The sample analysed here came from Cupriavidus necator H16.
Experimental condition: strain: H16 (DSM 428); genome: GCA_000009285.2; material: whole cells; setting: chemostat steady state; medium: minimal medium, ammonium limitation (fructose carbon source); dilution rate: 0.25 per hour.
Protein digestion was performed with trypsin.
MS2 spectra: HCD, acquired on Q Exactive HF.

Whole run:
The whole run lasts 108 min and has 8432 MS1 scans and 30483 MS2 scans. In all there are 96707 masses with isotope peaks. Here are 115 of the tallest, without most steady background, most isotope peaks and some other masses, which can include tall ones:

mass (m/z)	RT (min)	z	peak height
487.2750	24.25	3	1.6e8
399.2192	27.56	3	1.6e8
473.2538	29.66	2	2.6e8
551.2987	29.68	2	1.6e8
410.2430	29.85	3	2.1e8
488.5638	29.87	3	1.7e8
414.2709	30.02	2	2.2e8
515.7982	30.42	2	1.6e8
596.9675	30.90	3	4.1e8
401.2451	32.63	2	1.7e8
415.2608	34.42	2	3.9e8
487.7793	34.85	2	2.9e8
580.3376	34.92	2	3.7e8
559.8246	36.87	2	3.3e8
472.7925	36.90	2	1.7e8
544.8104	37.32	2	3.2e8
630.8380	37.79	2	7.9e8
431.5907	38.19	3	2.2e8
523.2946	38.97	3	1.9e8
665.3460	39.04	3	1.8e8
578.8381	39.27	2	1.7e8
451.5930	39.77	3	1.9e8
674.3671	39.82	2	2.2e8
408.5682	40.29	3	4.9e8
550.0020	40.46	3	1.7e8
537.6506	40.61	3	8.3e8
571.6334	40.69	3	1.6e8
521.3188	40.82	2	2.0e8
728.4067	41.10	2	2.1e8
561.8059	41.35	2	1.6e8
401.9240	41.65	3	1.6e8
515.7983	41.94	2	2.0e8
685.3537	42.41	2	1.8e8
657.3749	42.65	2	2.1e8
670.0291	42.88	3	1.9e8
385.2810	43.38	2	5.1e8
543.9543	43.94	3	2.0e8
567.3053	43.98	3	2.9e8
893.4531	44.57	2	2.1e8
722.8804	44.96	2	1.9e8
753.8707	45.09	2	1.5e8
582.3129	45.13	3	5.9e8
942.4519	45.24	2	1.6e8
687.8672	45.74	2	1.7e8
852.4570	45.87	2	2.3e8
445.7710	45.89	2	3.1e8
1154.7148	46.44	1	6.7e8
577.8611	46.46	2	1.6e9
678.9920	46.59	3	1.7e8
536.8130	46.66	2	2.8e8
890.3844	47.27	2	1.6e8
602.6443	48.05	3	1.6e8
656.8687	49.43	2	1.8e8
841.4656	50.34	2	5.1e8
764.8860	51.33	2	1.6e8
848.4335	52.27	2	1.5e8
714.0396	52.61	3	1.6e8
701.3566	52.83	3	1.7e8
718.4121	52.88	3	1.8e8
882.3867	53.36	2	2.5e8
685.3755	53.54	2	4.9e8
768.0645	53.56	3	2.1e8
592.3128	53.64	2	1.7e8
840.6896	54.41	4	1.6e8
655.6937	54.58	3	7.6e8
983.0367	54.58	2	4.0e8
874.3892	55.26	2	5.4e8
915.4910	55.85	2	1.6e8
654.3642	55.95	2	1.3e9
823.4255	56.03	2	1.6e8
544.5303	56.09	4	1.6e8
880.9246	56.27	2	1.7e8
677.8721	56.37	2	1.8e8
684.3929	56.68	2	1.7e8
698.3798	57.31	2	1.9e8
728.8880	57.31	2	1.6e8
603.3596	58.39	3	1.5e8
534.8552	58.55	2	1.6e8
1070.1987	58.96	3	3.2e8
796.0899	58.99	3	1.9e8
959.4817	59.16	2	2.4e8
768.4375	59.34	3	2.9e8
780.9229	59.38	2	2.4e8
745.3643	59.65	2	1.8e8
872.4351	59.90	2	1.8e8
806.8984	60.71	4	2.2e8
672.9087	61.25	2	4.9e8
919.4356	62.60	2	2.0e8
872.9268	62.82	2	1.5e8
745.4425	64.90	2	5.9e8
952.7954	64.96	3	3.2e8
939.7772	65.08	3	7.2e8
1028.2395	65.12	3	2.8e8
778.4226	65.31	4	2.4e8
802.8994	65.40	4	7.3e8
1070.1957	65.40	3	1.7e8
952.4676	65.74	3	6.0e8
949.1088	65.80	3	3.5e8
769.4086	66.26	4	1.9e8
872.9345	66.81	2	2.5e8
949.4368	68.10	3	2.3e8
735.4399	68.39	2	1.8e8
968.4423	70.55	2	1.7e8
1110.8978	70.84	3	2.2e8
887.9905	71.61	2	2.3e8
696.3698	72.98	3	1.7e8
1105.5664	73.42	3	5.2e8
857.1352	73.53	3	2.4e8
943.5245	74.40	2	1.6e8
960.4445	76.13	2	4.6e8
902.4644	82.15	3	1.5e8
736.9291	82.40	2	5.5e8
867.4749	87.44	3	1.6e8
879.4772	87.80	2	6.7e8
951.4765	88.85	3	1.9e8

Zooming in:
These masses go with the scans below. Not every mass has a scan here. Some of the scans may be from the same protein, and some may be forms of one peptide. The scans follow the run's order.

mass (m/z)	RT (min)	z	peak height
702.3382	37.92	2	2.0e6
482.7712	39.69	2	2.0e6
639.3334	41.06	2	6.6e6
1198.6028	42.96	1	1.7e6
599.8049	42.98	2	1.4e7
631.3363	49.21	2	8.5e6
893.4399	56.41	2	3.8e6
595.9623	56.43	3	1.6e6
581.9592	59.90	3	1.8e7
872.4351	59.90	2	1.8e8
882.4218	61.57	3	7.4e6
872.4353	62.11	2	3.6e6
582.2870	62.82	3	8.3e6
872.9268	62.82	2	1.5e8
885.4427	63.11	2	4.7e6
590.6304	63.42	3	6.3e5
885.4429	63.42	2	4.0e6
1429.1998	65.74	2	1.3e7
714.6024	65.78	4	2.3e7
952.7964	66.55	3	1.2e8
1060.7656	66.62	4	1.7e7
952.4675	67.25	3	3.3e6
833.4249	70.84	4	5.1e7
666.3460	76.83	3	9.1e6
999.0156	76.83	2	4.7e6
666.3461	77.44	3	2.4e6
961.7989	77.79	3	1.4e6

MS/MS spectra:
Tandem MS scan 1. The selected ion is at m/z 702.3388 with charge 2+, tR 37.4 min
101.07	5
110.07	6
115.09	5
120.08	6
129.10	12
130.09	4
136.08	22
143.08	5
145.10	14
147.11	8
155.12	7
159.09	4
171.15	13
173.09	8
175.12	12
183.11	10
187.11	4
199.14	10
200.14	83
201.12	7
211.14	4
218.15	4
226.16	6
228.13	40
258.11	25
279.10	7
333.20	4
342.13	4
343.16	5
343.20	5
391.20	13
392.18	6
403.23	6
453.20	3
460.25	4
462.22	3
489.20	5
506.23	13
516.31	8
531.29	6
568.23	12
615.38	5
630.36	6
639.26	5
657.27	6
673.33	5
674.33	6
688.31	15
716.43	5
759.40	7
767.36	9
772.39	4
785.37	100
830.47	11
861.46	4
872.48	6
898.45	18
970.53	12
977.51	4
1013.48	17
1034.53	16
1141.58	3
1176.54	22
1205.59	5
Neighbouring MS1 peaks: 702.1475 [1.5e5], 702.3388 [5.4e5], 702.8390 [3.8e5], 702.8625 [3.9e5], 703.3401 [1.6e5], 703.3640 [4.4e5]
Peak labels:
785.37,y7
200.14,a2
228.13,b2
136.08,immonium Y
1176.54,y10
898.45,y8
1013.48,y9
688.31,y6
391.20,b3
506.23,b4
129.10,y1-H2O
568.23,PPEED internal
767.36,y7-H2O
147.11,y1
279.10,YD internal
201.12,y2-NH3
392.18,LYD internal
489.20,b4-NH3
639.26,PPEEDA internal
211.14,LP internal
130.09,y1-NH3
218.15,y2
453.20,PPEE internal
462.22,y4
Peptide call: NLYDLPPEEDAK
Confidence in the match: 0.99
Source protein: Glutamine synthetase (glnA1, Q0K990)

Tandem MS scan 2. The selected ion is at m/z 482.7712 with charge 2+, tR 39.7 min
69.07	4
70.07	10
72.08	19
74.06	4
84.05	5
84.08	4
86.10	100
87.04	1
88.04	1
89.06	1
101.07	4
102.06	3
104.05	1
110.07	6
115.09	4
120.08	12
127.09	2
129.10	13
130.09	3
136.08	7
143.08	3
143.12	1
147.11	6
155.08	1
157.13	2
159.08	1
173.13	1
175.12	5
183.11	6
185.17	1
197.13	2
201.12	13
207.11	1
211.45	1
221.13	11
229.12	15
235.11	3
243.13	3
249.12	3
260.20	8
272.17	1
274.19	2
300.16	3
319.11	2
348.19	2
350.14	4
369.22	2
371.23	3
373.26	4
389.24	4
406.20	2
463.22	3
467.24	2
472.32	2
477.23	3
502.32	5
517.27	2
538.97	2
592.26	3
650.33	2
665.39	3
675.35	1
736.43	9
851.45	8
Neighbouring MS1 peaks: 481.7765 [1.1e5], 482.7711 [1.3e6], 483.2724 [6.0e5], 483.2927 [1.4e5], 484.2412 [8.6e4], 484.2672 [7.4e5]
Peak labels:
86.10,immonium L/I
229.12,b2
201.12,a2
129.10,y1-H2O
736.43,y6
851.45,y7
260.20,y2
136.08,immonium Y
147.11,y1
502.32,y4
84.05,immonium E-H2O
84.08,immonium K-NH3
389.24,y3
350.14,DAY internal
665.39,y5
371.23,y3-H2O
243.13,IE internal
477.23,AYIE internal
102.06,immonium E
300.16,b3
235.11,AY internal
463.22,b4
130.09,y1-NH3
348.19,AYI internal
406.20,YIE internal
88.04,immonium D
207.11,AY-CO internal
Peptide call: IDAYIELK
Confidence in the match: 0.99
Source protein: Glutamine synthetase (glnA1, Q0K990)

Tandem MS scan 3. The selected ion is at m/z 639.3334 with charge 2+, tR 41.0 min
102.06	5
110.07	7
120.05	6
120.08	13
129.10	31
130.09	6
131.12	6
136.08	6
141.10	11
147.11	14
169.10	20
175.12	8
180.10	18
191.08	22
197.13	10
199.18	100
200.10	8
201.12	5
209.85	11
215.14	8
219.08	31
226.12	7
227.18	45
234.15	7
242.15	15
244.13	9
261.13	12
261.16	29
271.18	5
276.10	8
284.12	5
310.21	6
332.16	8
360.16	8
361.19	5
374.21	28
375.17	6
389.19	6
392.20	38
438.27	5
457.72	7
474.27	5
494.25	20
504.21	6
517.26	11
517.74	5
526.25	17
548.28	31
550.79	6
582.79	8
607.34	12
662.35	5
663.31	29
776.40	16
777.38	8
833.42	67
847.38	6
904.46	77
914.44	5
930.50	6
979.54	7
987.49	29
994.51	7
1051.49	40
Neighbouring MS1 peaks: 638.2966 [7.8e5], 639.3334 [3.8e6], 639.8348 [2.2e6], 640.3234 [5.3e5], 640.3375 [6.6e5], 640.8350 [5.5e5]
Peak labels:
199.18,a2
904.46,y9
833.42,y8
227.18,b2
1051.49,y10
392.20,y3
219.08,M[Oxidation]A internal
129.10,y1-H2O
261.16,y2
663.31,y6
987.49,y10-CH4SO
374.21,b3
191.08,M[Oxidation]A-CO internal
494.25,y10-CH4SO(2+)
526.25,y10(2+)
776.40,y7
242.15,AGL internal
147.11,y1
261.13,LM[Oxidation] internal
607.34,precursor-CH4SO(2+)
244.13,y2-NH3
332.16,y6(2+)
582.79,y11(2+)
276.10,M[Oxidation]AG internal
310.21,b3-CH4SO
375.17,y3-NH3
130.09,y1-NH3
389.19,LM[Oxidation]AG internal
550.79,y11-CH4SO(2+)
438.27,b5-CH4SO
517.74,y10-NH3(2+)
Peptide call: LLM[Oxidation]AGLDGVMNK
Confidence in the match: 0.99
Source protein: Glutamine synthetase (glnA1, Q0K990)

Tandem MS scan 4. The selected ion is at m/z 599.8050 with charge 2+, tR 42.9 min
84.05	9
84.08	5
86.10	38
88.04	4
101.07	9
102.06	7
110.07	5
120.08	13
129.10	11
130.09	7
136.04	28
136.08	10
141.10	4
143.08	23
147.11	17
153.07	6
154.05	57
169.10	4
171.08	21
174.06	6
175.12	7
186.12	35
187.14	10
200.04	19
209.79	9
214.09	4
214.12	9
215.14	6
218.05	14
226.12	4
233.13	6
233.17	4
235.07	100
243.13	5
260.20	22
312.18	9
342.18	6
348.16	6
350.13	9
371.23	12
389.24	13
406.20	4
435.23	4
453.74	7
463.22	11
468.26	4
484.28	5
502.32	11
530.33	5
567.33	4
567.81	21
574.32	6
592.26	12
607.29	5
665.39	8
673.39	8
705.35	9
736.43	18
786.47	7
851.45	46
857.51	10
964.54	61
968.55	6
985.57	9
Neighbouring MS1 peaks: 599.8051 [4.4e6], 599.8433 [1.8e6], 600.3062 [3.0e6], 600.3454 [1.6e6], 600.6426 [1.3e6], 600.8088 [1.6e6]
Relative to scan 2, the neutral mass is about 234.07 Da heavier. Shared peaks include scan 2's y1, y2, y3, y4, y5, y6 and y7.
Peak labels:
235.07,b2
964.54,y8
851.45,y7
86.10,immonium L/I
260.20,y2
171.08,b2-CH4SO
567.81,precursor-CH4SO(2+)
736.43,y6
147.11,y1
389.24,y3
371.23,y3-H2O
129.10,y1-H2O
502.32,y4
463.22,IDAY internal
136.08,immonium Y
350.13,DAY internal
84.05,immonium E-H2O
665.39,y5
102.06,immonium E
130.09,y1-NH3
348.16,b3
215.14,IE-CO internal
84.08,immonium K-NH3
243.13,IE internal
88.04,immonium D
406.20,YIE internal
Peptide call: SM[Oxidation]IDAYIELK
Confidence in the match: 0.99
Source protein: Glutamine synthetase (glnA1, Q0K990)

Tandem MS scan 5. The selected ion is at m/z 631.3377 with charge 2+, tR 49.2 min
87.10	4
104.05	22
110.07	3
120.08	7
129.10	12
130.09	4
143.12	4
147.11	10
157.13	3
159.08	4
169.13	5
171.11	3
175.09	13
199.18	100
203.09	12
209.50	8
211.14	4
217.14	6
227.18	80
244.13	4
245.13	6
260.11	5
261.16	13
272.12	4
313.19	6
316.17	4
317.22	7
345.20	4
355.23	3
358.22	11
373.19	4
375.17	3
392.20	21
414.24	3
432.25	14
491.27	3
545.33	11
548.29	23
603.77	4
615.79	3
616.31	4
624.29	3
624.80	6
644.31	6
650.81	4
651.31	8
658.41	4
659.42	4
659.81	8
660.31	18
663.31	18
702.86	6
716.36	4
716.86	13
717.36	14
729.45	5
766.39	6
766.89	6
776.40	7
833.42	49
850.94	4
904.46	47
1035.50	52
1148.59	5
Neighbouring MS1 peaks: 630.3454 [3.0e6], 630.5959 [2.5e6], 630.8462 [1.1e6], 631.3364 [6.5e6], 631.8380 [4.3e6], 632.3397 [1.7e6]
Against scan 3, the neutral mass is about 15.99 Da lighter. Shared peaks include scan 3's b2, y1, y2, y3, y6, y7, y8 and y9. Moved by the same mass: that scan's b3 to 358.22, y10 to 1035.50.
Peak labels:
199.18,a2
227.18,b2
1035.50,y10
833.42,y8
904.46,y9
548.29,y5
104.05,immonium M
392.20,y3
663.31,y6
261.16,y2
175.09,MA-CO internal
129.10,y1-H2O
203.09,MA internal
358.22,b3
147.11,y1
776.40,y7
217.14,LM-CO internal
245.13,LM internal
260.11,MAG internal
1148.59,y11
244.13,y2-NH3
272.12,DGV internal
316.17,LMA internal
143.12,GL-CO internal
130.09,y1-NH3
373.19,LMAG internal
171.11,GL internal
491.27,y4
375.17,y3-NH3
Peptide call: LLMAGLDGVMNK
Confidence in the match: 0.99
Source protein: Glutamine synthetase (glnA1, Q0K990)

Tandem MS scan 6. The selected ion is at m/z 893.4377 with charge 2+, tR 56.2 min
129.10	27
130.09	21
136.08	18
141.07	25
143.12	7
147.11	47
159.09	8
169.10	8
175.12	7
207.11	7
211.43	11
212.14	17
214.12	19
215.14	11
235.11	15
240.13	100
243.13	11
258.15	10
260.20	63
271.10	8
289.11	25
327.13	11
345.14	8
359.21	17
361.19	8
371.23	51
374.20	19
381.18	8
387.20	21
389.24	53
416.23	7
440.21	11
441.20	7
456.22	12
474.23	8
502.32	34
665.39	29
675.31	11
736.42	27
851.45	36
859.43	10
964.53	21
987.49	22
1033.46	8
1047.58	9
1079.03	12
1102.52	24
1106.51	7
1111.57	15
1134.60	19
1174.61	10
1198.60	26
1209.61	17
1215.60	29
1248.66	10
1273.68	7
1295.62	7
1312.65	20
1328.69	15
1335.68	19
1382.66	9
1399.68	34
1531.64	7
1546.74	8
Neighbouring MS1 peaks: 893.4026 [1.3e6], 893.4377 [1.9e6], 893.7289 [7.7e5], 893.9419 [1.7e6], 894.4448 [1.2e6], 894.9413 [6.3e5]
Relative to scan 4, this peptide measures about 587.27 Da heavier. Recurring here: scan 4's y1, y2, y3, y4, y5, y6, y7 and y8.
Peak labels:
240.13,b3
260.20,y2
389.24,y3
371.23,y3-H2O
147.11,y1
851.45,y7
1399.68,y12
502.32,y4
665.39,y5
736.42,y6
129.10,y1-H2O
1198.60,y10
141.07,b2
289.11,SNS internal
130.09,y1-NH3
964.53,y8
387.20,b4
1312.65,y11
1335.68,y12-CH4SO
1134.60,y10-CH4SO
136.08,immonium Y
359.21,a4
212.14,a3
235.11,FS internal
1111.57,y9
456.22,b5-H2O
243.13,IE internal
215.14,IE-CO internal
675.31,b7
1047.58,y9-CH4SO
1382.66,y12-NH3
1546.74,y13
271.10,SNS-H2O internal
474.23,b5
207.11,FS-CO internal
1295.62,y11-NH3
Peptide call: [Delta:H(2)C(2)]-GGVFSNSM[Oxidation]IDAYIELK
Confidence in the match: 0.90
Source protein: Glutamine synthetase (glnA1, Q0K990)

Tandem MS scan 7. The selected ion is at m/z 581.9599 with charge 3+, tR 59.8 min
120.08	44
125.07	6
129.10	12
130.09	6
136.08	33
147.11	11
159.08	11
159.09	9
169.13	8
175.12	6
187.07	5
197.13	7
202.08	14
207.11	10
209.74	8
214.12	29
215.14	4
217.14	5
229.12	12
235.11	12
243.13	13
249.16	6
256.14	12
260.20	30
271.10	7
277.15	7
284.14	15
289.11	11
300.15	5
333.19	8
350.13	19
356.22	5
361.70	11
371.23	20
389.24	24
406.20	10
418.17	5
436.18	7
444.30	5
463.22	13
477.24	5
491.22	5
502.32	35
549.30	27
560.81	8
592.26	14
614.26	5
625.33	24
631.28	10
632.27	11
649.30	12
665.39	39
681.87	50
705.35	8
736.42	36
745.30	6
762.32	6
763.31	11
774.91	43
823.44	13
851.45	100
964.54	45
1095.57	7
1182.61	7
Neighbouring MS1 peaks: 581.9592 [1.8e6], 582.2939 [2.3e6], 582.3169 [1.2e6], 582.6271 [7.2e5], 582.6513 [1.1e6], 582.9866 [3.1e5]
Relative to scan 2, this peptide measures about 779.33 Da heavier. Recurring here: that scan's y1, y2, y3, y4, y5, y6 and y7.
Peak labels:
851.45,y7
964.54,y8
120.08,immonium F
665.39,y5
736.42,y6
502.32,y4
136.08,immonium Y
260.20,y2
214.12,b3
389.24,y3
371.23,y3-H2O
350.13,DAY internal
202.08,SN internal
463.22,IDAY internal
243.13,IE internal
129.10,y1-H2O
235.11,FS internal
229.12,ID internal
649.30,b7
159.08,DA-CO internal
147.11,y1
289.11,SNS internal
632.27,b7-NH3
763.31,b8-NH3
207.11,FS-CO internal
406.20,YIE internal
631.28,b7-H2O
333.19,y5(2+)
1095.57,y9
277.15,YI internal
1182.61,y10
271.10,SNS-H2O internal
436.18,FSNS internal
249.16,YI-CO internal
762.32,b8-H2O
130.09,y1-NH3
300.15,IDA internal
187.07,DA internal
477.24,AYIE internal
356.22,IEL internal
215.14,IE-CO internal
Peptide call: GGVFSNSMIDAYIELK
Confidence in the match: 0.99
Source protein: Glutamine synthetase (glnA1, Q0K990)

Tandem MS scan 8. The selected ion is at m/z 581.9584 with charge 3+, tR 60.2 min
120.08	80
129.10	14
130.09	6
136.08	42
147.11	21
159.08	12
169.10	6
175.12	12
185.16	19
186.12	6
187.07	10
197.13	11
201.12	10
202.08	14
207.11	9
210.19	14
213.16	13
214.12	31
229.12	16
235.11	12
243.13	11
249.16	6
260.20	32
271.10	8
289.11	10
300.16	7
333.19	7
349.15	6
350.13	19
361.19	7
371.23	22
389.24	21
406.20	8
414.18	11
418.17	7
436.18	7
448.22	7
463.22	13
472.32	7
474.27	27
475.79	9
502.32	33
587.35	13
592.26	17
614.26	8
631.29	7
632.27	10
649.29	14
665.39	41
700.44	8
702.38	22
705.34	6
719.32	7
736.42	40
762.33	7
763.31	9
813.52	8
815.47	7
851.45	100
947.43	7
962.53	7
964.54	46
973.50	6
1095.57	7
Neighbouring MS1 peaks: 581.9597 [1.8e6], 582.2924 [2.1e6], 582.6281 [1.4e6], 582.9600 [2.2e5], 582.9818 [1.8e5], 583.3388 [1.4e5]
Same precursor as scan 7 and at about the same time. Recurring here: scan 7's y2, y3, y4, y5, y6, y7, y8 and y9.
Peak labels:
851.45,y7
120.08,immonium F
964.54,y8
136.08,immonium Y
665.39,y5
736.42,y6
502.32,y4
260.20,y2
214.12,b3
371.23,y3-H2O
389.24,y3
147.11,y1
350.13,DAY internal
229.12,ID internal
202.08,SN internal
649.29,b7
129.10,y1-H2O
463.22,IDAY internal
235.11,FS internal
159.08,DA-CO internal
243.13,IE internal
289.11,SNS internal
187.07,DA internal
632.27,b7-NH3
201.12,ID-CO internal
763.31,b8-NH3
207.11,FS-CO internal
406.20,YIE internal
271.10,SNS-H2O internal
436.18,FSNS internal
631.29,b7-H2O
361.19,b4
762.33,b8-H2O
300.16,IDA internal
333.19,a4
448.22,b5
1095.57,y9
130.09,y1-NH3
349.15,FSN internal
186.12,a3
Peptide call: GGVFSNSMIDAYIELK
Confidence in the match: 0.99
Source protein: Glutamine synthetase (glnA1, Q0K990)

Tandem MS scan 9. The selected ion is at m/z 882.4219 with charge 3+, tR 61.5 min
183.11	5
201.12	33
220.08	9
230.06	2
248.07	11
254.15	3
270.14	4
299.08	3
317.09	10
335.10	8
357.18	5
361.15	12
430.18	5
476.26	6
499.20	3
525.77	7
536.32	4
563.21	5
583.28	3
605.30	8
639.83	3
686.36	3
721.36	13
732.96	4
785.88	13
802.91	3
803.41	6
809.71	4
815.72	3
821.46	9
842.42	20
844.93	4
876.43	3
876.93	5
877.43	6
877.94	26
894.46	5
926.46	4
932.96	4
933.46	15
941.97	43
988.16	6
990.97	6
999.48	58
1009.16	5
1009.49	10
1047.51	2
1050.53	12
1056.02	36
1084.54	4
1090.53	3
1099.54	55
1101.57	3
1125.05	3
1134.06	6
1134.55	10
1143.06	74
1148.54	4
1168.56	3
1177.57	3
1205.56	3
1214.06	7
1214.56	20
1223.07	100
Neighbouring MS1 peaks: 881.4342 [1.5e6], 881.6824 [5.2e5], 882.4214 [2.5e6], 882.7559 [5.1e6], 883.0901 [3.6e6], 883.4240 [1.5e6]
Peak labels:
1223.07,y20(2+)
1143.06,y19(2+)
999.48,y16(2+)
1099.54,y18(2+)
941.97,y15(2+)
1056.02,y17(2+)
201.12,b2
877.94,y14(2+)
1214.56,y20-NH3(2+)
842.42,y13(2+)
933.46,y15-NH3(2+)
721.36,y11(2+)
785.88,y12(2+)
361.15,b3
1050.53,y8
248.07,C[Carbamidomethyl]S internal
1134.55,y19-NH3(2+)
317.09,C[Carbamidomethyl]SS-H2O internal
821.46,y6
220.08,C[Carbamidomethyl]S-CO internal
335.10,C[Carbamidomethyl]SS internal
525.77,y8(2+)
1214.06,y20-H2O(2+)
1134.06,y19-H2O(2+)
183.11,b2-H2O
430.18,b4-H2O
357.18,LDQ internal
1148.54,y9-NH3
932.96,y15-H2O(2+)
536.32,y4
815.72,y20(3+)
1090.53,y18-H2O(2+)
583.28,y9(2+)
639.83,y10(2+)
230.06,C[Carbamidomethyl]S-H2O internal
1047.51,y17-NH3(2+)
Peptide call: TVC[Carbamidomethyl]SSLDQALEYLDNDREFLTR
Confidence in the match: 0.99
Source protein: Glutamine synthetase (glnA1, Q0K990)

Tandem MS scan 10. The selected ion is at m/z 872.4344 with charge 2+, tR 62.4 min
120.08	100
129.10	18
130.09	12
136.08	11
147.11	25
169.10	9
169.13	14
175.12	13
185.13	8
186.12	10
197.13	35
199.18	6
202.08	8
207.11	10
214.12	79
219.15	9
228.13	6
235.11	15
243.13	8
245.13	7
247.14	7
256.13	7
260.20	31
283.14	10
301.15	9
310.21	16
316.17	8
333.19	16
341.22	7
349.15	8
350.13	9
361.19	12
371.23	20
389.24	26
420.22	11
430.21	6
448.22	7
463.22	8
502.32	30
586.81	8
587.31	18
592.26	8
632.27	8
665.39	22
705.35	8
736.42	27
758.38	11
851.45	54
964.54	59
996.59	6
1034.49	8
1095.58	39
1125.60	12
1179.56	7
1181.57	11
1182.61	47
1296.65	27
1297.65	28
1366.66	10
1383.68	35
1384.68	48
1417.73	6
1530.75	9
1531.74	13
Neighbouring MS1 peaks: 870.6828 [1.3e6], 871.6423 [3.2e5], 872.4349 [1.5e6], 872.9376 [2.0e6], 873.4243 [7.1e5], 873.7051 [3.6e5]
Same neutral mass as scan 8, in a different charge state, but 2 min later. Recurring here: scan 8's y2, y3, y4, y5, y6, y7, y8 and y9.
Peak labels:
120.08,immonium F
214.12,b3
964.54,y8
851.45,y7
1384.68,y12 13C
1182.61,y10
1095.58,y9
1383.68,y12
260.20,y2
502.32,y4
1297.65,y11 13C
1296.65,y11
736.42,y6
389.24,y3
147.11,y1
665.39,y5
371.23,y3-H2O
129.10,y1-H2O
333.19,a4
235.11,FS internal
1531.74,y13 13C
361.19,b4
130.09,y1-NH3
136.08,immonium Y
420.22,a5
207.11,FS-CO internal
1366.66,y12-NH3
186.12,a3
219.15,VF-CO internal
350.13,DAY internal
1530.75,y13
463.22,IDAY internal
202.08,SN internal
243.13,IE internal
632.27,b7-NH3
349.15,FSN internal
448.22,b5
247.14,VF internal
430.21,b5-H2O
Peptide call: GGVFSNSMIDAYIELK
Confidence in the match: 0.99
Source protein: Glutamine synthetase (glnA1, Q0K990)

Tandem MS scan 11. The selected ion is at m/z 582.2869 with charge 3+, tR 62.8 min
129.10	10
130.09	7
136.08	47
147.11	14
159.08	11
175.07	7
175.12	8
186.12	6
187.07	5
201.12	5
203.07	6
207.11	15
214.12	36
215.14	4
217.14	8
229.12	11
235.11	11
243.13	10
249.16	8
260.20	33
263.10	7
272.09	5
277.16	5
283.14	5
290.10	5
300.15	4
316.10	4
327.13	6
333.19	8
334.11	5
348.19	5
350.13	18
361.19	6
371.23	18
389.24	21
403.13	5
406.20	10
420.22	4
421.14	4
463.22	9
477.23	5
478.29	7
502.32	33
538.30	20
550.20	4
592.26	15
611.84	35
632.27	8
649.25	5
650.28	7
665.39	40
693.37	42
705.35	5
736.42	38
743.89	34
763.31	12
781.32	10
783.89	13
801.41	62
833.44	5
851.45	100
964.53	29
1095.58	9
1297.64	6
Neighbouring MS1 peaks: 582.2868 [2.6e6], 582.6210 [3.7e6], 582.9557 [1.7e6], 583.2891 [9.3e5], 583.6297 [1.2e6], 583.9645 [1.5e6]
Compared with scan 7, the neutral mass is about 0.98 Da heavier. Shared peaks include that scan's y2, y3, y4, y5, y6, y7, y8 and y9. Shifted by that mass: that scan's b7 to 650.28.
Peak labels:
851.45,y7
136.08,immonium Y
665.39,y5
736.42,y6
214.12,b3
502.32,y4
260.20,y2
964.53,y8
389.24,y3
350.13,FSN[Deamidated] internal
371.23,y3-H2O
207.11,FS-CO internal
147.11,y1
763.31,b8-H2O
235.11,FS internal
159.08,DA-CO internal
229.12,ID internal
781.32,b8
129.10,y1-H2O
243.13,IE internal
406.20,YIE internal
463.22,IDAY internal
1095.58,y9
632.27,b7-H2O
333.19,a4
249.16,YI-CO internal
175.07,SN[Deamidated]-CO internal
650.28,b7
130.09,y1-NH3
1297.64,y11
203.07,SN[Deamidated] internal
361.19,b4
186.12,a3
290.10,SN[Deamidated]S internal
187.07,DA internal
201.12,ID-CO internal
477.23,AYIE internal
334.11,N[Deamidated]SM internal
272.09,SN[Deamidated]S-H2O internal
348.19,AYI internal
833.44,y7-H2O
277.16,YI internal
215.14,IE-CO internal
300.15,IDA internal
316.10,N[Deamidated]SM-H2O internal
421.14,SN[Deamidated]SM internal
Peptide call: GGVFSN[Deamidated]SMIDAYIELK
Confidence in the match: 0.95
Source protein: Glutamine synthetase (glnA1, Q0K990)

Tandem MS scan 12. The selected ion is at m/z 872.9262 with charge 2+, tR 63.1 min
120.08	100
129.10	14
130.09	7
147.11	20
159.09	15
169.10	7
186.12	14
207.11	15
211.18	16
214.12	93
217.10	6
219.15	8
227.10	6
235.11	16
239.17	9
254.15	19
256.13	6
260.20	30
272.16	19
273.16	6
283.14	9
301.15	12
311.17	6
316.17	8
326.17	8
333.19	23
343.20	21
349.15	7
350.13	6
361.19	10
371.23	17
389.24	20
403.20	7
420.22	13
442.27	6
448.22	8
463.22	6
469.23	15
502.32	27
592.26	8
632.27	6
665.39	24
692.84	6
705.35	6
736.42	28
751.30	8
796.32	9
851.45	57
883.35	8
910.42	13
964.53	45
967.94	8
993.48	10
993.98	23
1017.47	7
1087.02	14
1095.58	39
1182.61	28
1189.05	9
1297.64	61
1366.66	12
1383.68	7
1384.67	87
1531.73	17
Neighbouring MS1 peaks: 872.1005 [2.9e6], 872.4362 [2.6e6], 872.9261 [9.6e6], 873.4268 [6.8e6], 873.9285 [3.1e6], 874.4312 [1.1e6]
The same neutral mass as scan 11, in a different charge state and at about the same time. Recurring here: that scan's y3, y4, y5, y6, y7, y8, y9 and y11.
Peak labels:
120.08,immonium F
214.12,b3
1384.67,y12
1297.64,y11
851.45,y7
964.53,y8
1095.58,y9
260.20,y2
1182.61,y10
736.42,y6
502.32,y4
665.39,y5
333.19,a4
389.24,y3
147.11,y1
371.23,y3-H2O
1531.73,y13
235.11,FS internal
207.11,FS-CO internal
186.12,a3
129.10,y1-H2O
420.22,a5
1366.66,y12-H2O
361.19,b4
448.22,b5
130.09,y1-NH3
350.13,FSN[Deamidated] internal
217.10,FS-H2O internal
632.27,b7-H2O
463.22,IDAY internal
692.84,y12(2+)
Peptide call: GGVFSN[Deamidated]SMIDAYIELK
Confidence in the match: 0.99
Source protein: Glutamine synthetase (glnA1, Q0K990)

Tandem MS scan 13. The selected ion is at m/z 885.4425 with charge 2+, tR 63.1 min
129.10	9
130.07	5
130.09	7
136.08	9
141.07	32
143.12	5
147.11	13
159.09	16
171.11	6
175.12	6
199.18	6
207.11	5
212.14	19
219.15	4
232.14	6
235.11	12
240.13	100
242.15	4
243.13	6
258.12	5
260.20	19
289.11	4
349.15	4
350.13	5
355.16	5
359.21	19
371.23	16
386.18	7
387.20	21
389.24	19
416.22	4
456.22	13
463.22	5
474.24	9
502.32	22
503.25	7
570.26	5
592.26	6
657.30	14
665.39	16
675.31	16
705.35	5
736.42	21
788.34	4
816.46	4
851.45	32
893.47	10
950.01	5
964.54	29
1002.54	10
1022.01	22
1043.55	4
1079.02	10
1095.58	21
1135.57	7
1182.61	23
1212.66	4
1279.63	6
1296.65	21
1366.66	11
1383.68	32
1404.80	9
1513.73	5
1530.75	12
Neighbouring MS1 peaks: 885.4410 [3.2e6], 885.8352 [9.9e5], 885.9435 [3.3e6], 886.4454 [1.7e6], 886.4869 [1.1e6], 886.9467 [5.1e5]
Against scan 6, the neutral mass is about 15.99 Da lighter. Recurring here: scan 6's y1, y2, y3, y4, y5, y6, y7 and y8. Moved by the same mass: scan 6's y9 to 1095.58, y10 to 1182.61, y11 to 1296.65, y12 to 1383.68, y13 to 1530.75.
Peak labels:
240.13,b3
851.45,y7
1383.68,y12
141.07,b2
964.54,y8
1182.61,y10
502.32,y4
736.42,y6
1296.65,y11
1095.58,y9
387.20,b4
359.21,a4
260.20,y2
212.14,a3
389.24,y3
665.39,y5
675.31,b7
371.23,y3-H2O
657.30,b7-H2O
147.11,y1
456.22,b5-H2O
235.11,FS internal
1530.75,y13
1366.66,y12-NH3
136.08,immonium Y
129.10,y1-H2O
474.24,b5
130.09,y1-NH3
243.13,IE internal
1279.63,y11-NH3
1513.73,y13-NH3
463.22,IDAY internal
350.13,DAY internal
207.11,FS-CO internal
570.26,b6-H2O
349.15,FSN internal
788.34,b8-H2O
289.11,SNS internal
Peptide call: [Delta:H(2)C(2)]-GGVFSNSMIDAYIELK
Confidence in the match: 0.90
Source protein: Glutamine synthetase (glnA1, Q0K990)

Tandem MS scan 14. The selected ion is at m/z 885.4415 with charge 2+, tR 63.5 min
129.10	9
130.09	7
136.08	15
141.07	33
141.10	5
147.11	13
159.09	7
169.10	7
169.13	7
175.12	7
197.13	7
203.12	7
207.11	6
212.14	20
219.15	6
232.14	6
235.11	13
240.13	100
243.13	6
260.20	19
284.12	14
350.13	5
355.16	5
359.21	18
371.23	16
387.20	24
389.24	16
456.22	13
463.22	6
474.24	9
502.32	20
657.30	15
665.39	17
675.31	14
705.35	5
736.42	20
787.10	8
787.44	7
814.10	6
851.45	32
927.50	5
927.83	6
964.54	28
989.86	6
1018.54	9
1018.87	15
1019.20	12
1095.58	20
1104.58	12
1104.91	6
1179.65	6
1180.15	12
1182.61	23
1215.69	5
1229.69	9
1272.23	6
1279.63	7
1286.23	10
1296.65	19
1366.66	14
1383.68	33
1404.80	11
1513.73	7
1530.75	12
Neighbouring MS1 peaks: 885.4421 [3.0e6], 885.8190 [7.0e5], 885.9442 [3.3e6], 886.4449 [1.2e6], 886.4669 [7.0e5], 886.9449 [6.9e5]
The same precursor as scan 13 and at about the same time. The peaks in common include scan 13's y6, y7, y8, y9, y10, y11, y12 and y13.
Peak labels:
240.13,b3
1383.68,y12
141.07,b2
851.45,y7
964.54,y8
387.20,b4
1182.61,y10
736.42,y6
212.14,a3
1095.58,y9
502.32,y4
1296.65,y11
260.20,y2
359.21,a4
665.39,y5
371.23,y3-H2O
389.24,y3
136.08,immonium Y
657.30,b7-H2O
675.31,b7
1366.66,y12-NH3
147.11,y1
456.22,b5-H2O
235.11,FS internal
1530.75,y13
129.10,y1-H2O
474.24,b5
130.09,y1-NH3
1279.63,y11-NH3
1513.73,y13-NH3
243.13,IE internal
463.22,IDAY internal
207.11,FS-CO internal
350.13,DAY internal
Peptide call: [Delta:H(2)C(2)]-GGVFSNSMIDAYIELK
Confidence in the match: 0.90
Source protein: Glutamine synthetase (glnA1, Q0K990)

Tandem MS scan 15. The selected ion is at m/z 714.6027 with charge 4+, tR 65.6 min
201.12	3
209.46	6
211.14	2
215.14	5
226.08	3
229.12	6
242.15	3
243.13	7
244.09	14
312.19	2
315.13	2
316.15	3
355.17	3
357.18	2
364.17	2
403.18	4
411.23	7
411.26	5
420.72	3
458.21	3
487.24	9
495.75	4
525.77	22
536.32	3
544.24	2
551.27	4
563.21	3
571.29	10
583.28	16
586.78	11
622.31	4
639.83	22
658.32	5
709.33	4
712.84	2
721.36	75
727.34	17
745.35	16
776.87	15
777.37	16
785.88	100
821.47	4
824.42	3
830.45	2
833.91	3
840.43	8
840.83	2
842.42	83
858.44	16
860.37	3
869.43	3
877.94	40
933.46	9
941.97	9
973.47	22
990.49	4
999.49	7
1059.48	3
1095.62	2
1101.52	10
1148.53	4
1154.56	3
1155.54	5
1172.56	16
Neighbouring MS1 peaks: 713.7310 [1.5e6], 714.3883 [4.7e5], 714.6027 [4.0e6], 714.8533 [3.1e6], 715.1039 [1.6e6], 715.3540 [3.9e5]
Relative to scan 9, this peptide measures about 210.14 Da heavier. Shared peaks include scan 9's y9(2+), y10(2+), y11(2+), y12(2+), y13(2+), y14(2+), y15(2+) and y16(2+). Shifted by that mass: that scan's b2 to 411.26 (b4 here), b3 to 571.29 (b5 here).
Peak labels:
785.88,y12(2+)
842.42,y13(2+)
721.36,y11(2+)
877.94,y14(2+)
639.83,y10(2+)
973.47,b9
525.77,y8(2+)
727.34,b7-H2O
777.37,y12-H2O(2+) 13C
858.44,b8
745.35,b7
1172.56,b11
583.28,y9(2+)
776.87,y12-H2O(2+)
244.09,DQ internal
1101.52,b10
571.29,b5
941.97,y15(2+)
933.46,y15-NH3(2+)
840.43,b8-H2O
411.23,y6(2+)
243.13,LE internal
999.49,y16(2+)
229.12,LD internal
658.32,b6
411.26,b4
215.14,LT internal
1155.54,b11-NH3
403.18,SSLD internal
1148.53,y9-NH3
821.47,y6
1154.56,b11-H2O
869.43,y14-NH3(2+)
458.21,PTVC[Carbamidomethyl] internal
833.91,y13-NH3(2+)
316.15,SLD internal
536.32,y4
201.12,TV internal
712.84,y11-NH3(2+)
357.18,LDQ internal
830.45,a8
315.13,DQA internal
211.14,b2
312.19,b3
Peptide call: IPTVC[Carbamidomethyl]SSLDQALEYLDNDREFLTR
Confidence in the match: 0.60
Next best: PITVC[Carbamidomethyl]SSLDQALEYLDNDREFLTR - 0.40
The peaks leave doubt about the order of one residue pair.
Source protein: Glutamine synthetase (glnA1, Q0K990), if the peptide is right

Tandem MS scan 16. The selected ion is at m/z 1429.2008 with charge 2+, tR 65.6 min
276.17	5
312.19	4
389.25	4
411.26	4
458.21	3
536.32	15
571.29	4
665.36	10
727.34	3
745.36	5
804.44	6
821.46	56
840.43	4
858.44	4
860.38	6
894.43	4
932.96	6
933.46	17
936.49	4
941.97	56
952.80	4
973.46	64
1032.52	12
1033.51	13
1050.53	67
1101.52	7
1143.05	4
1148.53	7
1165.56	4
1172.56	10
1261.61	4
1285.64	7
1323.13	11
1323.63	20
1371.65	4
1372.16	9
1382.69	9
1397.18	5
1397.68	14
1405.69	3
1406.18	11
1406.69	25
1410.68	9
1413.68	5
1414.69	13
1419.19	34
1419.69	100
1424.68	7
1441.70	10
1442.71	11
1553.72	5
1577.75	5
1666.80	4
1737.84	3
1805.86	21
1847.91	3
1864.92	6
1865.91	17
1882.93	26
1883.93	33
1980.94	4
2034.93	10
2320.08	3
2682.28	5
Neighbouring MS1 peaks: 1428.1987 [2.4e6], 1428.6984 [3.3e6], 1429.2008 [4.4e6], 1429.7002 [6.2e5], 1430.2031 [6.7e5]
Peak labels:
1419.69,precursor-NH3(2+)
1050.53,y8
973.46,b9
941.97,y15(2+)
821.46,y6
1419.19,precursor-H2O(2+)
1883.93,y15 13C
1882.93,y15
1805.86,b16
1323.63,y22(2+) 13C
933.46,y15-NH3(2+)
1865.91,y15-NH3
536.32,y4
1033.51,y8-NH3
1414.69,b13
1032.52,y8-H2O
1323.13,y22(2+)
1442.71,y11 13C
1441.70,y11
665.36,y5
2034.93,b18
1172.56,b11
1372.16,y23(2+) 13C
1148.53,y9-NH3
1285.64,b12
1101.52,b10
1424.68,y11-NH3
804.44,y6-NH3
1864.92,y15-H2O
932.96,y15-H2O(2+)
276.17,y2
1553.72,y12-NH3
1577.75,b14
745.36,b7
571.29,b5
1143.05,y19(2+)
858.44,b8
312.19,b3
936.49,y7
1980.94,y16-NH3
1371.65,y23(2+)
1261.61,y10-NH3
1165.56,y9
840.43,b8-H2O
1666.80,y13-NH3
411.26,b4
389.25,y3
2320.08,b20
1737.84,y14-NH3
727.34,b7-H2O
458.21,PTVC[Carbamidomethyl] internal
Peptide call: IPTVC[Carbamidomethyl]SSLDQALEYLDNDREFLTR selected as M+2
Confidence in the match: 0.99
Source protein: Glutamine synthetase (glnA1, Q0K990)

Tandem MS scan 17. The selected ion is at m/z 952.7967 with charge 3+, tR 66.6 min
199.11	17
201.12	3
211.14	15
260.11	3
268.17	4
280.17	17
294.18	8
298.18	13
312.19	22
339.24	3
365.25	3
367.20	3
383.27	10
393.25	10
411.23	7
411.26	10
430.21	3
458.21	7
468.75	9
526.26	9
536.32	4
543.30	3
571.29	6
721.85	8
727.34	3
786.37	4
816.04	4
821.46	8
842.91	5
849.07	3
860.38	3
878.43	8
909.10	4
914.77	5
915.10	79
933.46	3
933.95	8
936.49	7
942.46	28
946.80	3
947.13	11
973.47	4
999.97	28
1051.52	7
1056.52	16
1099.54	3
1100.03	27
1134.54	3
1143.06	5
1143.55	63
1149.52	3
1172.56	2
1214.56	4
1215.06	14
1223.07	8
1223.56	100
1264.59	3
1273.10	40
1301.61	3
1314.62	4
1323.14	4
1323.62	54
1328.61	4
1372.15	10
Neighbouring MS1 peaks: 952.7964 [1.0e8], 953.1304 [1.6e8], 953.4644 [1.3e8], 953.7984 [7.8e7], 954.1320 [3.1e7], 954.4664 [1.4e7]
Peak labels:
1223.56,y20(2+)
915.10,y23(3+)
1143.55,y19(2+)
1323.62,y22(2+)
1273.10,y21(2+)
999.97,y16(2+)
942.46,y15(2+)
1100.03,y18(2+)
312.19,b3
199.11,PT internal
280.17,PTV-H2O internal
1056.52,y17(2+)
211.14,b2
1215.06,y20-NH3(2+)
298.18,PTV internal
947.13,precursor-NH3(3+)
1372.15,y23(2+)
383.27,a4
411.26,b4
393.25,b4-H2O
526.26,y8(2+)
468.75,y7(2+)
878.43,y14(2+)
721.85,y11(2+)
821.46,y6
294.18,b3-H2O
933.95,y15-NH3(2+)
411.23,y6(2+)
458.21,PTVC[Carbamidomethyl] internal
1051.52,y8
936.49,y7
571.29,b5
842.91,y13(2+)
1314.62,y22-H2O(2+)
1214.56,y20-H2O(2+)
536.32,y4
786.37,y12(2+)
973.47,b9
1264.59,y21-NH3(2+)
849.07,y21(3+)
201.12,TV internal
1134.54,y19-H2O(2+)
946.80,precursor-H2O(3+)
1149.52,y9-NH3
260.11,VC[Carbamidomethyl] internal
727.34,b7-H2O
933.46,y15-H2O(2+)
543.30,a5
1172.56,b11
Peptide call: IPTVC[Carbamidomethyl]SSLDQALEYLDN[Deamidated]DREFLTR
Confidence in the match: 0.99
Source protein: Glutamine synthetase (glnA1, Q0K990)

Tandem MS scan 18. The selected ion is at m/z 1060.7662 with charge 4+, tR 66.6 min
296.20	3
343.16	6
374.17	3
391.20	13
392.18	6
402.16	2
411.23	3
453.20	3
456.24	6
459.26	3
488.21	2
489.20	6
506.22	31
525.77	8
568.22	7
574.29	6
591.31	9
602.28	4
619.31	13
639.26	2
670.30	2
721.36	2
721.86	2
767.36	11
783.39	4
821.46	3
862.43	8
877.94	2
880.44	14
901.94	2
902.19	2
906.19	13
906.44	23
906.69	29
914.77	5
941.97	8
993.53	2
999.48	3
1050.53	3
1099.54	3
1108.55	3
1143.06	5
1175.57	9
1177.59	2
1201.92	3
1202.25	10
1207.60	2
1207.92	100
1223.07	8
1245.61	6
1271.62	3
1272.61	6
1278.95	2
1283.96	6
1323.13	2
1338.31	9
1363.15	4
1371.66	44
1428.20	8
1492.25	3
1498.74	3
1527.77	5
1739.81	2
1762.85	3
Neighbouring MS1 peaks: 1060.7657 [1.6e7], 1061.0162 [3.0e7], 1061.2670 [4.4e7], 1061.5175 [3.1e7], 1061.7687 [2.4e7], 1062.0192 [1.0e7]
Compared with scan 9, the neutral mass is about 1594.79 Da heavier. Recurring here: scan 9's y8(2+), y11(2+), y14(2+), y15(2+), y16(2+), y18(2+), y19(2+) and y20(2+).
Peak labels:
1207.92,y31(3+)
1371.66,y23(2+)
506.22,b4
391.20,b3
619.31,b5
591.31,a5
1338.31,y34(3+)
1175.57,y30(3+)
941.97,y15(2+)
525.77,y8(2+)
1223.07,y20(2+)
1428.20,y24(2+)
568.22,PPEED internal
392.18,LYD internal
489.20,b4-NH3
1283.96,y33(3+)
1245.61,y32(3+)
343.16,LDN internal
1272.61,y21(2+)
1143.06,y19(2+)
1527.77,y26(2+)
914.77,y23(3+)
602.28,b5-NH3
1363.15,y23-NH3(2+)
411.23,y6(2+)
1762.85,y30(2+)
1099.54,y18(2+)
821.46,y6
999.48,y16(2+)
1498.74,b13
453.20,PPEE internal
1492.25,y25(2+)
1050.53,y8
374.17,b3-NH3
1323.13,y22(2+)
639.26,PPEEDA internal
721.86,y11(2+) 13C
488.21,b4-H2O
721.36,y11(2+)
670.30,PEEDAK internal
877.94,y14(2+)
Peptide call: NLYDLPPEEDAKIPTVC[Carbamidomethyl]SSLDQALEYLDNDREFLTR
Confidence in the match: 0.99
Source protein: Glutamine synthetase (glnA1, Q0K990)

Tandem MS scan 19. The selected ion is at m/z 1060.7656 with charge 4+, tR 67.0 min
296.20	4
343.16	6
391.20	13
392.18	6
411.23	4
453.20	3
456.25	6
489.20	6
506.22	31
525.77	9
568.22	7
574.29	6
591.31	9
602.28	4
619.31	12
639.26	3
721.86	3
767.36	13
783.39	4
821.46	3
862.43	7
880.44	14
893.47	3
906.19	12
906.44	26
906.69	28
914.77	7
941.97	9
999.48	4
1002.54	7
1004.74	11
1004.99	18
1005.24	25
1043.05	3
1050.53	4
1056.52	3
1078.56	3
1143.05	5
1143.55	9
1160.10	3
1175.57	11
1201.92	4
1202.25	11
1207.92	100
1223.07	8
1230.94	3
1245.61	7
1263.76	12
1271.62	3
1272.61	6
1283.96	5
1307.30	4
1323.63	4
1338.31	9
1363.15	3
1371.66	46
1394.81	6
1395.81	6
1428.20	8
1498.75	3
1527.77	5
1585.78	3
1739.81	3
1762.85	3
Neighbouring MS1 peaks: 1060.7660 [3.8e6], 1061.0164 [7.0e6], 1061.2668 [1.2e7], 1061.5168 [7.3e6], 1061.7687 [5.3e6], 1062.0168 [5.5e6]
Same precursor as scan 18 and at about the same time. Recurring here: that scan's y24(2+), y26(2+), y30(2+), y30(3+), y31(3+), y32(3+), y33(3+) and y34(3+).
Peak labels:
1207.92,y31(3+)
1371.66,y23(2+)
506.22,b4
391.20,b3
619.31,b5
1175.57,y30(3+)
941.97,y15(2+)
1143.55,y19(2+) 13C
1338.31,y34(3+)
591.31,a5
525.77,y8(2+)
1428.20,y24(2+)
1223.07,y20(2+)
568.22,PPEED internal
1245.61,y32(3+)
914.77,y23(3+)
1272.61,y21(2+)
489.20,b4-NH3
343.16,LDN internal
1283.96,y33(3+)
1527.77,y26(2+)
1143.05,y19(2+)
602.28,b5-NH3
999.48,y16(2+)
411.23,y6(2+)
1050.53,y8
1762.85,y30(2+)
1363.15,y23-NH3(2+)
1498.75,b13
639.26,PPEEDA internal
453.20,PPEE internal
821.46,y6
Peptide call: NLYDLPPEEDAKIPTVC[Carbamidomethyl]SSLDQALEYLDNDREFLTR
Confidence in the match: 0.90
Source protein: Glutamine synthetase (glnA1, Q0K990)

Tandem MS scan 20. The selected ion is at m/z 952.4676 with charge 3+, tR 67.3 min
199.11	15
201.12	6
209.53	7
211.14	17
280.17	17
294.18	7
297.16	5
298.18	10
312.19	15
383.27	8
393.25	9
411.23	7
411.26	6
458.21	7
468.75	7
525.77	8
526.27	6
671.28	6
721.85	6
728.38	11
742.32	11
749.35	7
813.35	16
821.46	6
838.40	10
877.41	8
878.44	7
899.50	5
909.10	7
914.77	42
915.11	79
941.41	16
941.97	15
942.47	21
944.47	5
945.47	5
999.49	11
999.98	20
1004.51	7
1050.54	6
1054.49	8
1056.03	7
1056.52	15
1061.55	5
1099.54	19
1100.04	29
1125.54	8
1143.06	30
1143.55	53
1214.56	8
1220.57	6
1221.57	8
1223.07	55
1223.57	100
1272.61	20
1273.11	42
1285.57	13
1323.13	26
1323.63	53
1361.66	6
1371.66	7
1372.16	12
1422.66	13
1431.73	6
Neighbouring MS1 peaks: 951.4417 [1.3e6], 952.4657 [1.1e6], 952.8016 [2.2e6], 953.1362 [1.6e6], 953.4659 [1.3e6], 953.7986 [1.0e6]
Relative to scan 17, this peptide measures about 0.99 Da lighter. The peaks in common include scan 17's b2, b3, b4, y6, y6(2+) and y7(2+). Moved by the same mass, divided by the ion's charge: that scan's y8 to 1050.54, y8(2+) to 525.77, y15(2+) to 941.97, y16(2+) to 999.49, y17(2+) to 1056.03.
Peak labels:
1223.57,y20(2+) 13C
915.11,y23(3+) 13C
1223.07,y20(2+)
1323.63,y22(2+) 13C
1143.55,y19(2+) 13C
1273.11,y21(2+) 13C
914.77,y23(3+)
1143.06,y19(2+)
1100.04,y18(2+) 13C
1323.13,y22(2+)
942.47,y15(2+) 13C
999.98,y16(2+) 13C
1272.61,y21(2+)
1099.54,y18(2+)
280.17,PTV-H2O internal
211.14,b2
941.97,y15(2+)
1056.52,y17(2+) 13C
312.19,b3
1372.16,y23(2+) 13C
999.49,y16(2+)
298.18,PTV internal
393.25,b4-H2O
383.27,a4
525.77,y8(2+)
1214.56,y20-NH3(2+)
468.75,y7(2+)
458.21,PTVC[Carbamidomethyl] internal
411.23,y6(2+)
1056.03,y17(2+)
294.18,b3-H2O
1371.66,y23(2+)
411.26,b4
821.46,y6
1050.54,y8
Peptide call: IPTVC[Carbamidomethyl]SSLDQALEYLDNDREFLTR
Confidence in the match: 0.99
Source protein: Glutamine synthetase (glnA1, Q0K990)

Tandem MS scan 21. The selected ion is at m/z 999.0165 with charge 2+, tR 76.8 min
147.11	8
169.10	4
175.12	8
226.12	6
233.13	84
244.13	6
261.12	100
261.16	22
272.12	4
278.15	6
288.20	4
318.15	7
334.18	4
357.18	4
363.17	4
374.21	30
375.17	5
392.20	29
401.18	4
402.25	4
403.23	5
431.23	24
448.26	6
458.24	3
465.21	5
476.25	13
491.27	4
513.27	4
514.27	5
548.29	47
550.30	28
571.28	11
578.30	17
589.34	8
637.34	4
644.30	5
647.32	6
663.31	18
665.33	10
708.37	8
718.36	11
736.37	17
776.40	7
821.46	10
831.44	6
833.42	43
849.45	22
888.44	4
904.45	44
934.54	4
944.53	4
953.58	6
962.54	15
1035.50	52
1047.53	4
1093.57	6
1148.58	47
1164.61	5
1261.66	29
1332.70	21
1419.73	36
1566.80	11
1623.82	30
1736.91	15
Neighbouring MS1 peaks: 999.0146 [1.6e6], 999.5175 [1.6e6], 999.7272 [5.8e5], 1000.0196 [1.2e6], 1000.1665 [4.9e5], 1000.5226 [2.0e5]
Compared with scan 5, this peptide measures about 735.36 Da heavier. The peaks in common include scan 5's y4, y5, y6, y7, y8, y9, y10 and y11. Moved by the same mass: that scan's b2 to 962.54 (b9 here), b3 to 1093.57 (b10 here).
Peak labels:
261.12,b2
233.13,a2
1035.50,y10
548.29,y5
1148.58,y11
904.45,y9
833.42,y8
1419.73,y14
374.21,b3
1623.82,y16
392.20,y3
1261.66,y12
550.30,a5
431.23,b4
849.45,b8
261.16,y2
1332.70,y13
663.31,y6
578.30,b5
736.37,b7
1736.91,y17
962.54,b9
1566.80,y15
718.36,b7-H2O
665.33,b6
821.46,a8
147.11,y1
708.37,a7
776.40,y7
647.32,b6-H2O
244.13,y2-NH3
831.44,b8-H2O
1093.57,b10
1164.61,b11
403.23,a4
375.17,y3-NH3
944.53,b9-H2O
363.17,GFSA internal
491.27,y4
637.34,a6
334.18,YLG internal
934.54,a9
357.18,AGLD internal
272.12,DGV internal
Peptide call: PYLGFSALLMAGLDGVMNK
Confidence in the match: 0.99
Source protein: Glutamine synthetase (glnA1, Q0K990)

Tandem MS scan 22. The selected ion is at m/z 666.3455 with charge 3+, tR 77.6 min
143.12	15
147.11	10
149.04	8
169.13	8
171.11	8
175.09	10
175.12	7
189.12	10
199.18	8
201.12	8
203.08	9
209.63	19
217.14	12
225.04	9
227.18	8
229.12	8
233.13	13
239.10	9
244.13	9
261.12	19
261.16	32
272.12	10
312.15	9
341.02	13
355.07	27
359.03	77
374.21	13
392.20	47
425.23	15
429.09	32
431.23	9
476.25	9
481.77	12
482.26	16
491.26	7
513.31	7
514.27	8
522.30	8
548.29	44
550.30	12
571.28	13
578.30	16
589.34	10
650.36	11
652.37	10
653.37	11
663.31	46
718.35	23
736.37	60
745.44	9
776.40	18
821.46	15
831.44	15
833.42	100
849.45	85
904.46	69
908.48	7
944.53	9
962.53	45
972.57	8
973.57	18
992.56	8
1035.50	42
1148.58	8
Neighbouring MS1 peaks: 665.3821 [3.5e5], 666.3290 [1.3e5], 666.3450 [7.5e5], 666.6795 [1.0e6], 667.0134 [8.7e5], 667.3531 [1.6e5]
The same neutral mass as scan 21, at another charge. Recurring here: that scan's y4, y5, y6, y7, y8, y9, y10 and y11.
Peak labels:
833.42,y8
849.45,b8
904.46,y9
736.37,b7
392.20,y3
663.31,y6
962.53,b9
548.29,y5
1035.50,y10
261.16,y2
718.35,b7-H2O
261.12,b2
776.40,y7
578.30,b5
821.46,a8
831.44,b8-H2O
143.12,LG-CO internal
374.21,b3
233.13,a2
550.30,a5
272.12,DGV internal
175.09,MA-CO internal
147.11,y1
244.13,y2-NH3
944.53,b9-H2O
431.23,b4
203.08,MA internal
1148.58,y11
201.12,LD-CO internal
171.11,LG internal
229.12,LD internal
199.18,LL-CO internal
227.18,LL internal
491.26,y4
Peptide call: PYLGFSALLMAGLDGVMNK
Confidence in the match: 0.99
Source protein: Glutamine synthetase (glnA1, Q0K990)

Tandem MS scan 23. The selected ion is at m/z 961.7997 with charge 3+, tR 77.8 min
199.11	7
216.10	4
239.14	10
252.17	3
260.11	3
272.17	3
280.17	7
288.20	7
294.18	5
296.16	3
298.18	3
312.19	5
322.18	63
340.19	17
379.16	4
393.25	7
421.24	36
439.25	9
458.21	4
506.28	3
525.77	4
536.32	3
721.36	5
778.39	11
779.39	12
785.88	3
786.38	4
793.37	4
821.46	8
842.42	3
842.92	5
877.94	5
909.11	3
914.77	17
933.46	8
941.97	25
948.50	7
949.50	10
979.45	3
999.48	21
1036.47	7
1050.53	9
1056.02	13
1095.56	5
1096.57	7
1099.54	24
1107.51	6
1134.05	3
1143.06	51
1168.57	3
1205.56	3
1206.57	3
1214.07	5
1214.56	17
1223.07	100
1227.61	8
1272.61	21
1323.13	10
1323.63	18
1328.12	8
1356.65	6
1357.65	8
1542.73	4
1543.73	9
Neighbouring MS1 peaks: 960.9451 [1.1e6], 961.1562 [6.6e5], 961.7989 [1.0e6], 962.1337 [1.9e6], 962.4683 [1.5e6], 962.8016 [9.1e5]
Against scan 20, the neutral mass is about 28.00 Da heavier. Shared peaks include that scan's y16(2+), y17(2+), y18(2+), y19(2+), y20(2+), y21(2+), y22(2+) and y23(3+). Shifted by that mass: scan 20's b2 to 239.14, b3 to 340.19, b4 to 439.25.
Peak labels:
1223.07,y20(2+)
322.18,b3-H2O
1143.06,y19(2+)
421.24,b4-H2O
941.97,y15(2+)
1099.54,y18(2+)
1272.61,y21(2+)
999.48,y16(2+)
1323.63,y22(2+) 13C
914.77,y23(3+)
1214.56,y20-NH3(2+)
340.19,b3
1056.02,y17(2+)
239.14,b2
1323.13,y22(2+)
1050.53,y8
439.25,b4
821.46,y6
933.46,y15-NH3(2+)
199.11,PT internal
280.17,PTV-H2O internal
877.94,y14(2+)
1214.07,y20-H2O(2+)
312.19,a3
721.36,y11(2+)
842.92,y13(2+) 13C
525.77,y8(2+)
786.38,y12(2+) 13C
458.21,PTVC[Carbamidomethyl] internal
536.32,y4
842.42,y13(2+)
1134.05,y19-H2O(2+)
785.88,y12(2+)
260.11,VC[Carbamidomethyl] internal
298.18,PTV internal
Peptide call: [Formyl]-IPTVC[Carbamidomethyl]SSLDQALEYLDNDREFLTR
Confidence in the match: 0.90
Source protein: Glutamine synthetase (glnA1, Q0K990)

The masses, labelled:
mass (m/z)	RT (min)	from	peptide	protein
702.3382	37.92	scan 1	NLYDLPPEEDAK	glnA1
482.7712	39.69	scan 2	IDAYIELK	glnA1
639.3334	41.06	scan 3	LLM[Oxidation]AGLDGVMNK	glnA1
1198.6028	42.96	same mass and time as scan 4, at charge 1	SM[Oxidation]IDAYIELK	glnA1
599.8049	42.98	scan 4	SM[Oxidation]IDAYIELK	glnA1
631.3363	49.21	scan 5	LLMAGLDGVMNK	glnA1
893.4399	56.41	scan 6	[Delta:H(2)C(2)]-GGVFSNSM[Oxidation]IDAYIELK	glnA1
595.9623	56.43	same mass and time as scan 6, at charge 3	[Delta:H(2)C(2)]-GGVFSNSM[Oxidation]IDAYIELK	glnA1
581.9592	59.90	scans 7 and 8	GGVFSNSMIDAYIELK	glnA1
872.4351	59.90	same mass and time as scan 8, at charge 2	GGVFSNSMIDAYIELK	glnA1
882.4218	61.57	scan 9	TVC[Carbamidomethyl]SSLDQALEYLDNDREFLTR	glnA1
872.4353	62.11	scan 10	GGVFSNSMIDAYIELK	glnA1
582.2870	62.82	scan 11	GGVFSN[Deamidated]SMIDAYIELK	glnA1
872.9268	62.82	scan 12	GGVFSN[Deamidated]SMIDAYIELK	glnA1
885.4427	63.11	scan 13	[Delta:H(2)C(2)]-GGVFSNSMIDAYIELK	glnA1
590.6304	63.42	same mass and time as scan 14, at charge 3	[Delta:H(2)C(2)]-GGVFSNSMIDAYIELK	glnA1
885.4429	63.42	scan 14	[Delta:H(2)C(2)]-GGVFSNSMIDAYIELK	glnA1
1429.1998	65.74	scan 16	IPTVC[Carbamidomethyl]SSLDQALEYLDNDREFLTR selected as M+2	glnA1
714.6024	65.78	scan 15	IPTVC[Carbamidomethyl]SSLDQALEYLDNDREFLTR (uncertain)	glnA1, if the peptide is right
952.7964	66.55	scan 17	IPTVC[Carbamidomethyl]SSLDQALEYLDN[Deamidated]DREFLTR	glnA1
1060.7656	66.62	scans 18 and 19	NLYDLPPEEDAKIPTVC[Carbamidomethyl]SSLDQALEYLDNDREFLTR	glnA1
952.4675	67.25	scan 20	IPTVC[Carbamidomethyl]SSLDQALEYLDNDREFLTR	glnA1
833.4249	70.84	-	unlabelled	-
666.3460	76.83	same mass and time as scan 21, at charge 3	PYLGFSALLMAGLDGVMNK	glnA1
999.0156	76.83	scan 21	PYLGFSALLMAGLDGVMNK	glnA1
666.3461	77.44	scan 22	PYLGFSALLMAGLDGVMNK	glnA1
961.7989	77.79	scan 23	[Formyl]-IPTVC[Carbamidomethyl]SSLDQALEYLDNDREFLTR	glnA1

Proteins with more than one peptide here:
- Scans 1, 2, 3, 4, 5, 6, 7, 8, 9, 10, 11, 12, 13, 14, 16, 17, 18, 19, 20, 21, 22 and 23: 9 peptides of Glutamine synthetase (glnA1, Q0K990). These scans cover residues 370-388 and 398-449 of its 471 residues. Scan 15 may belong here too.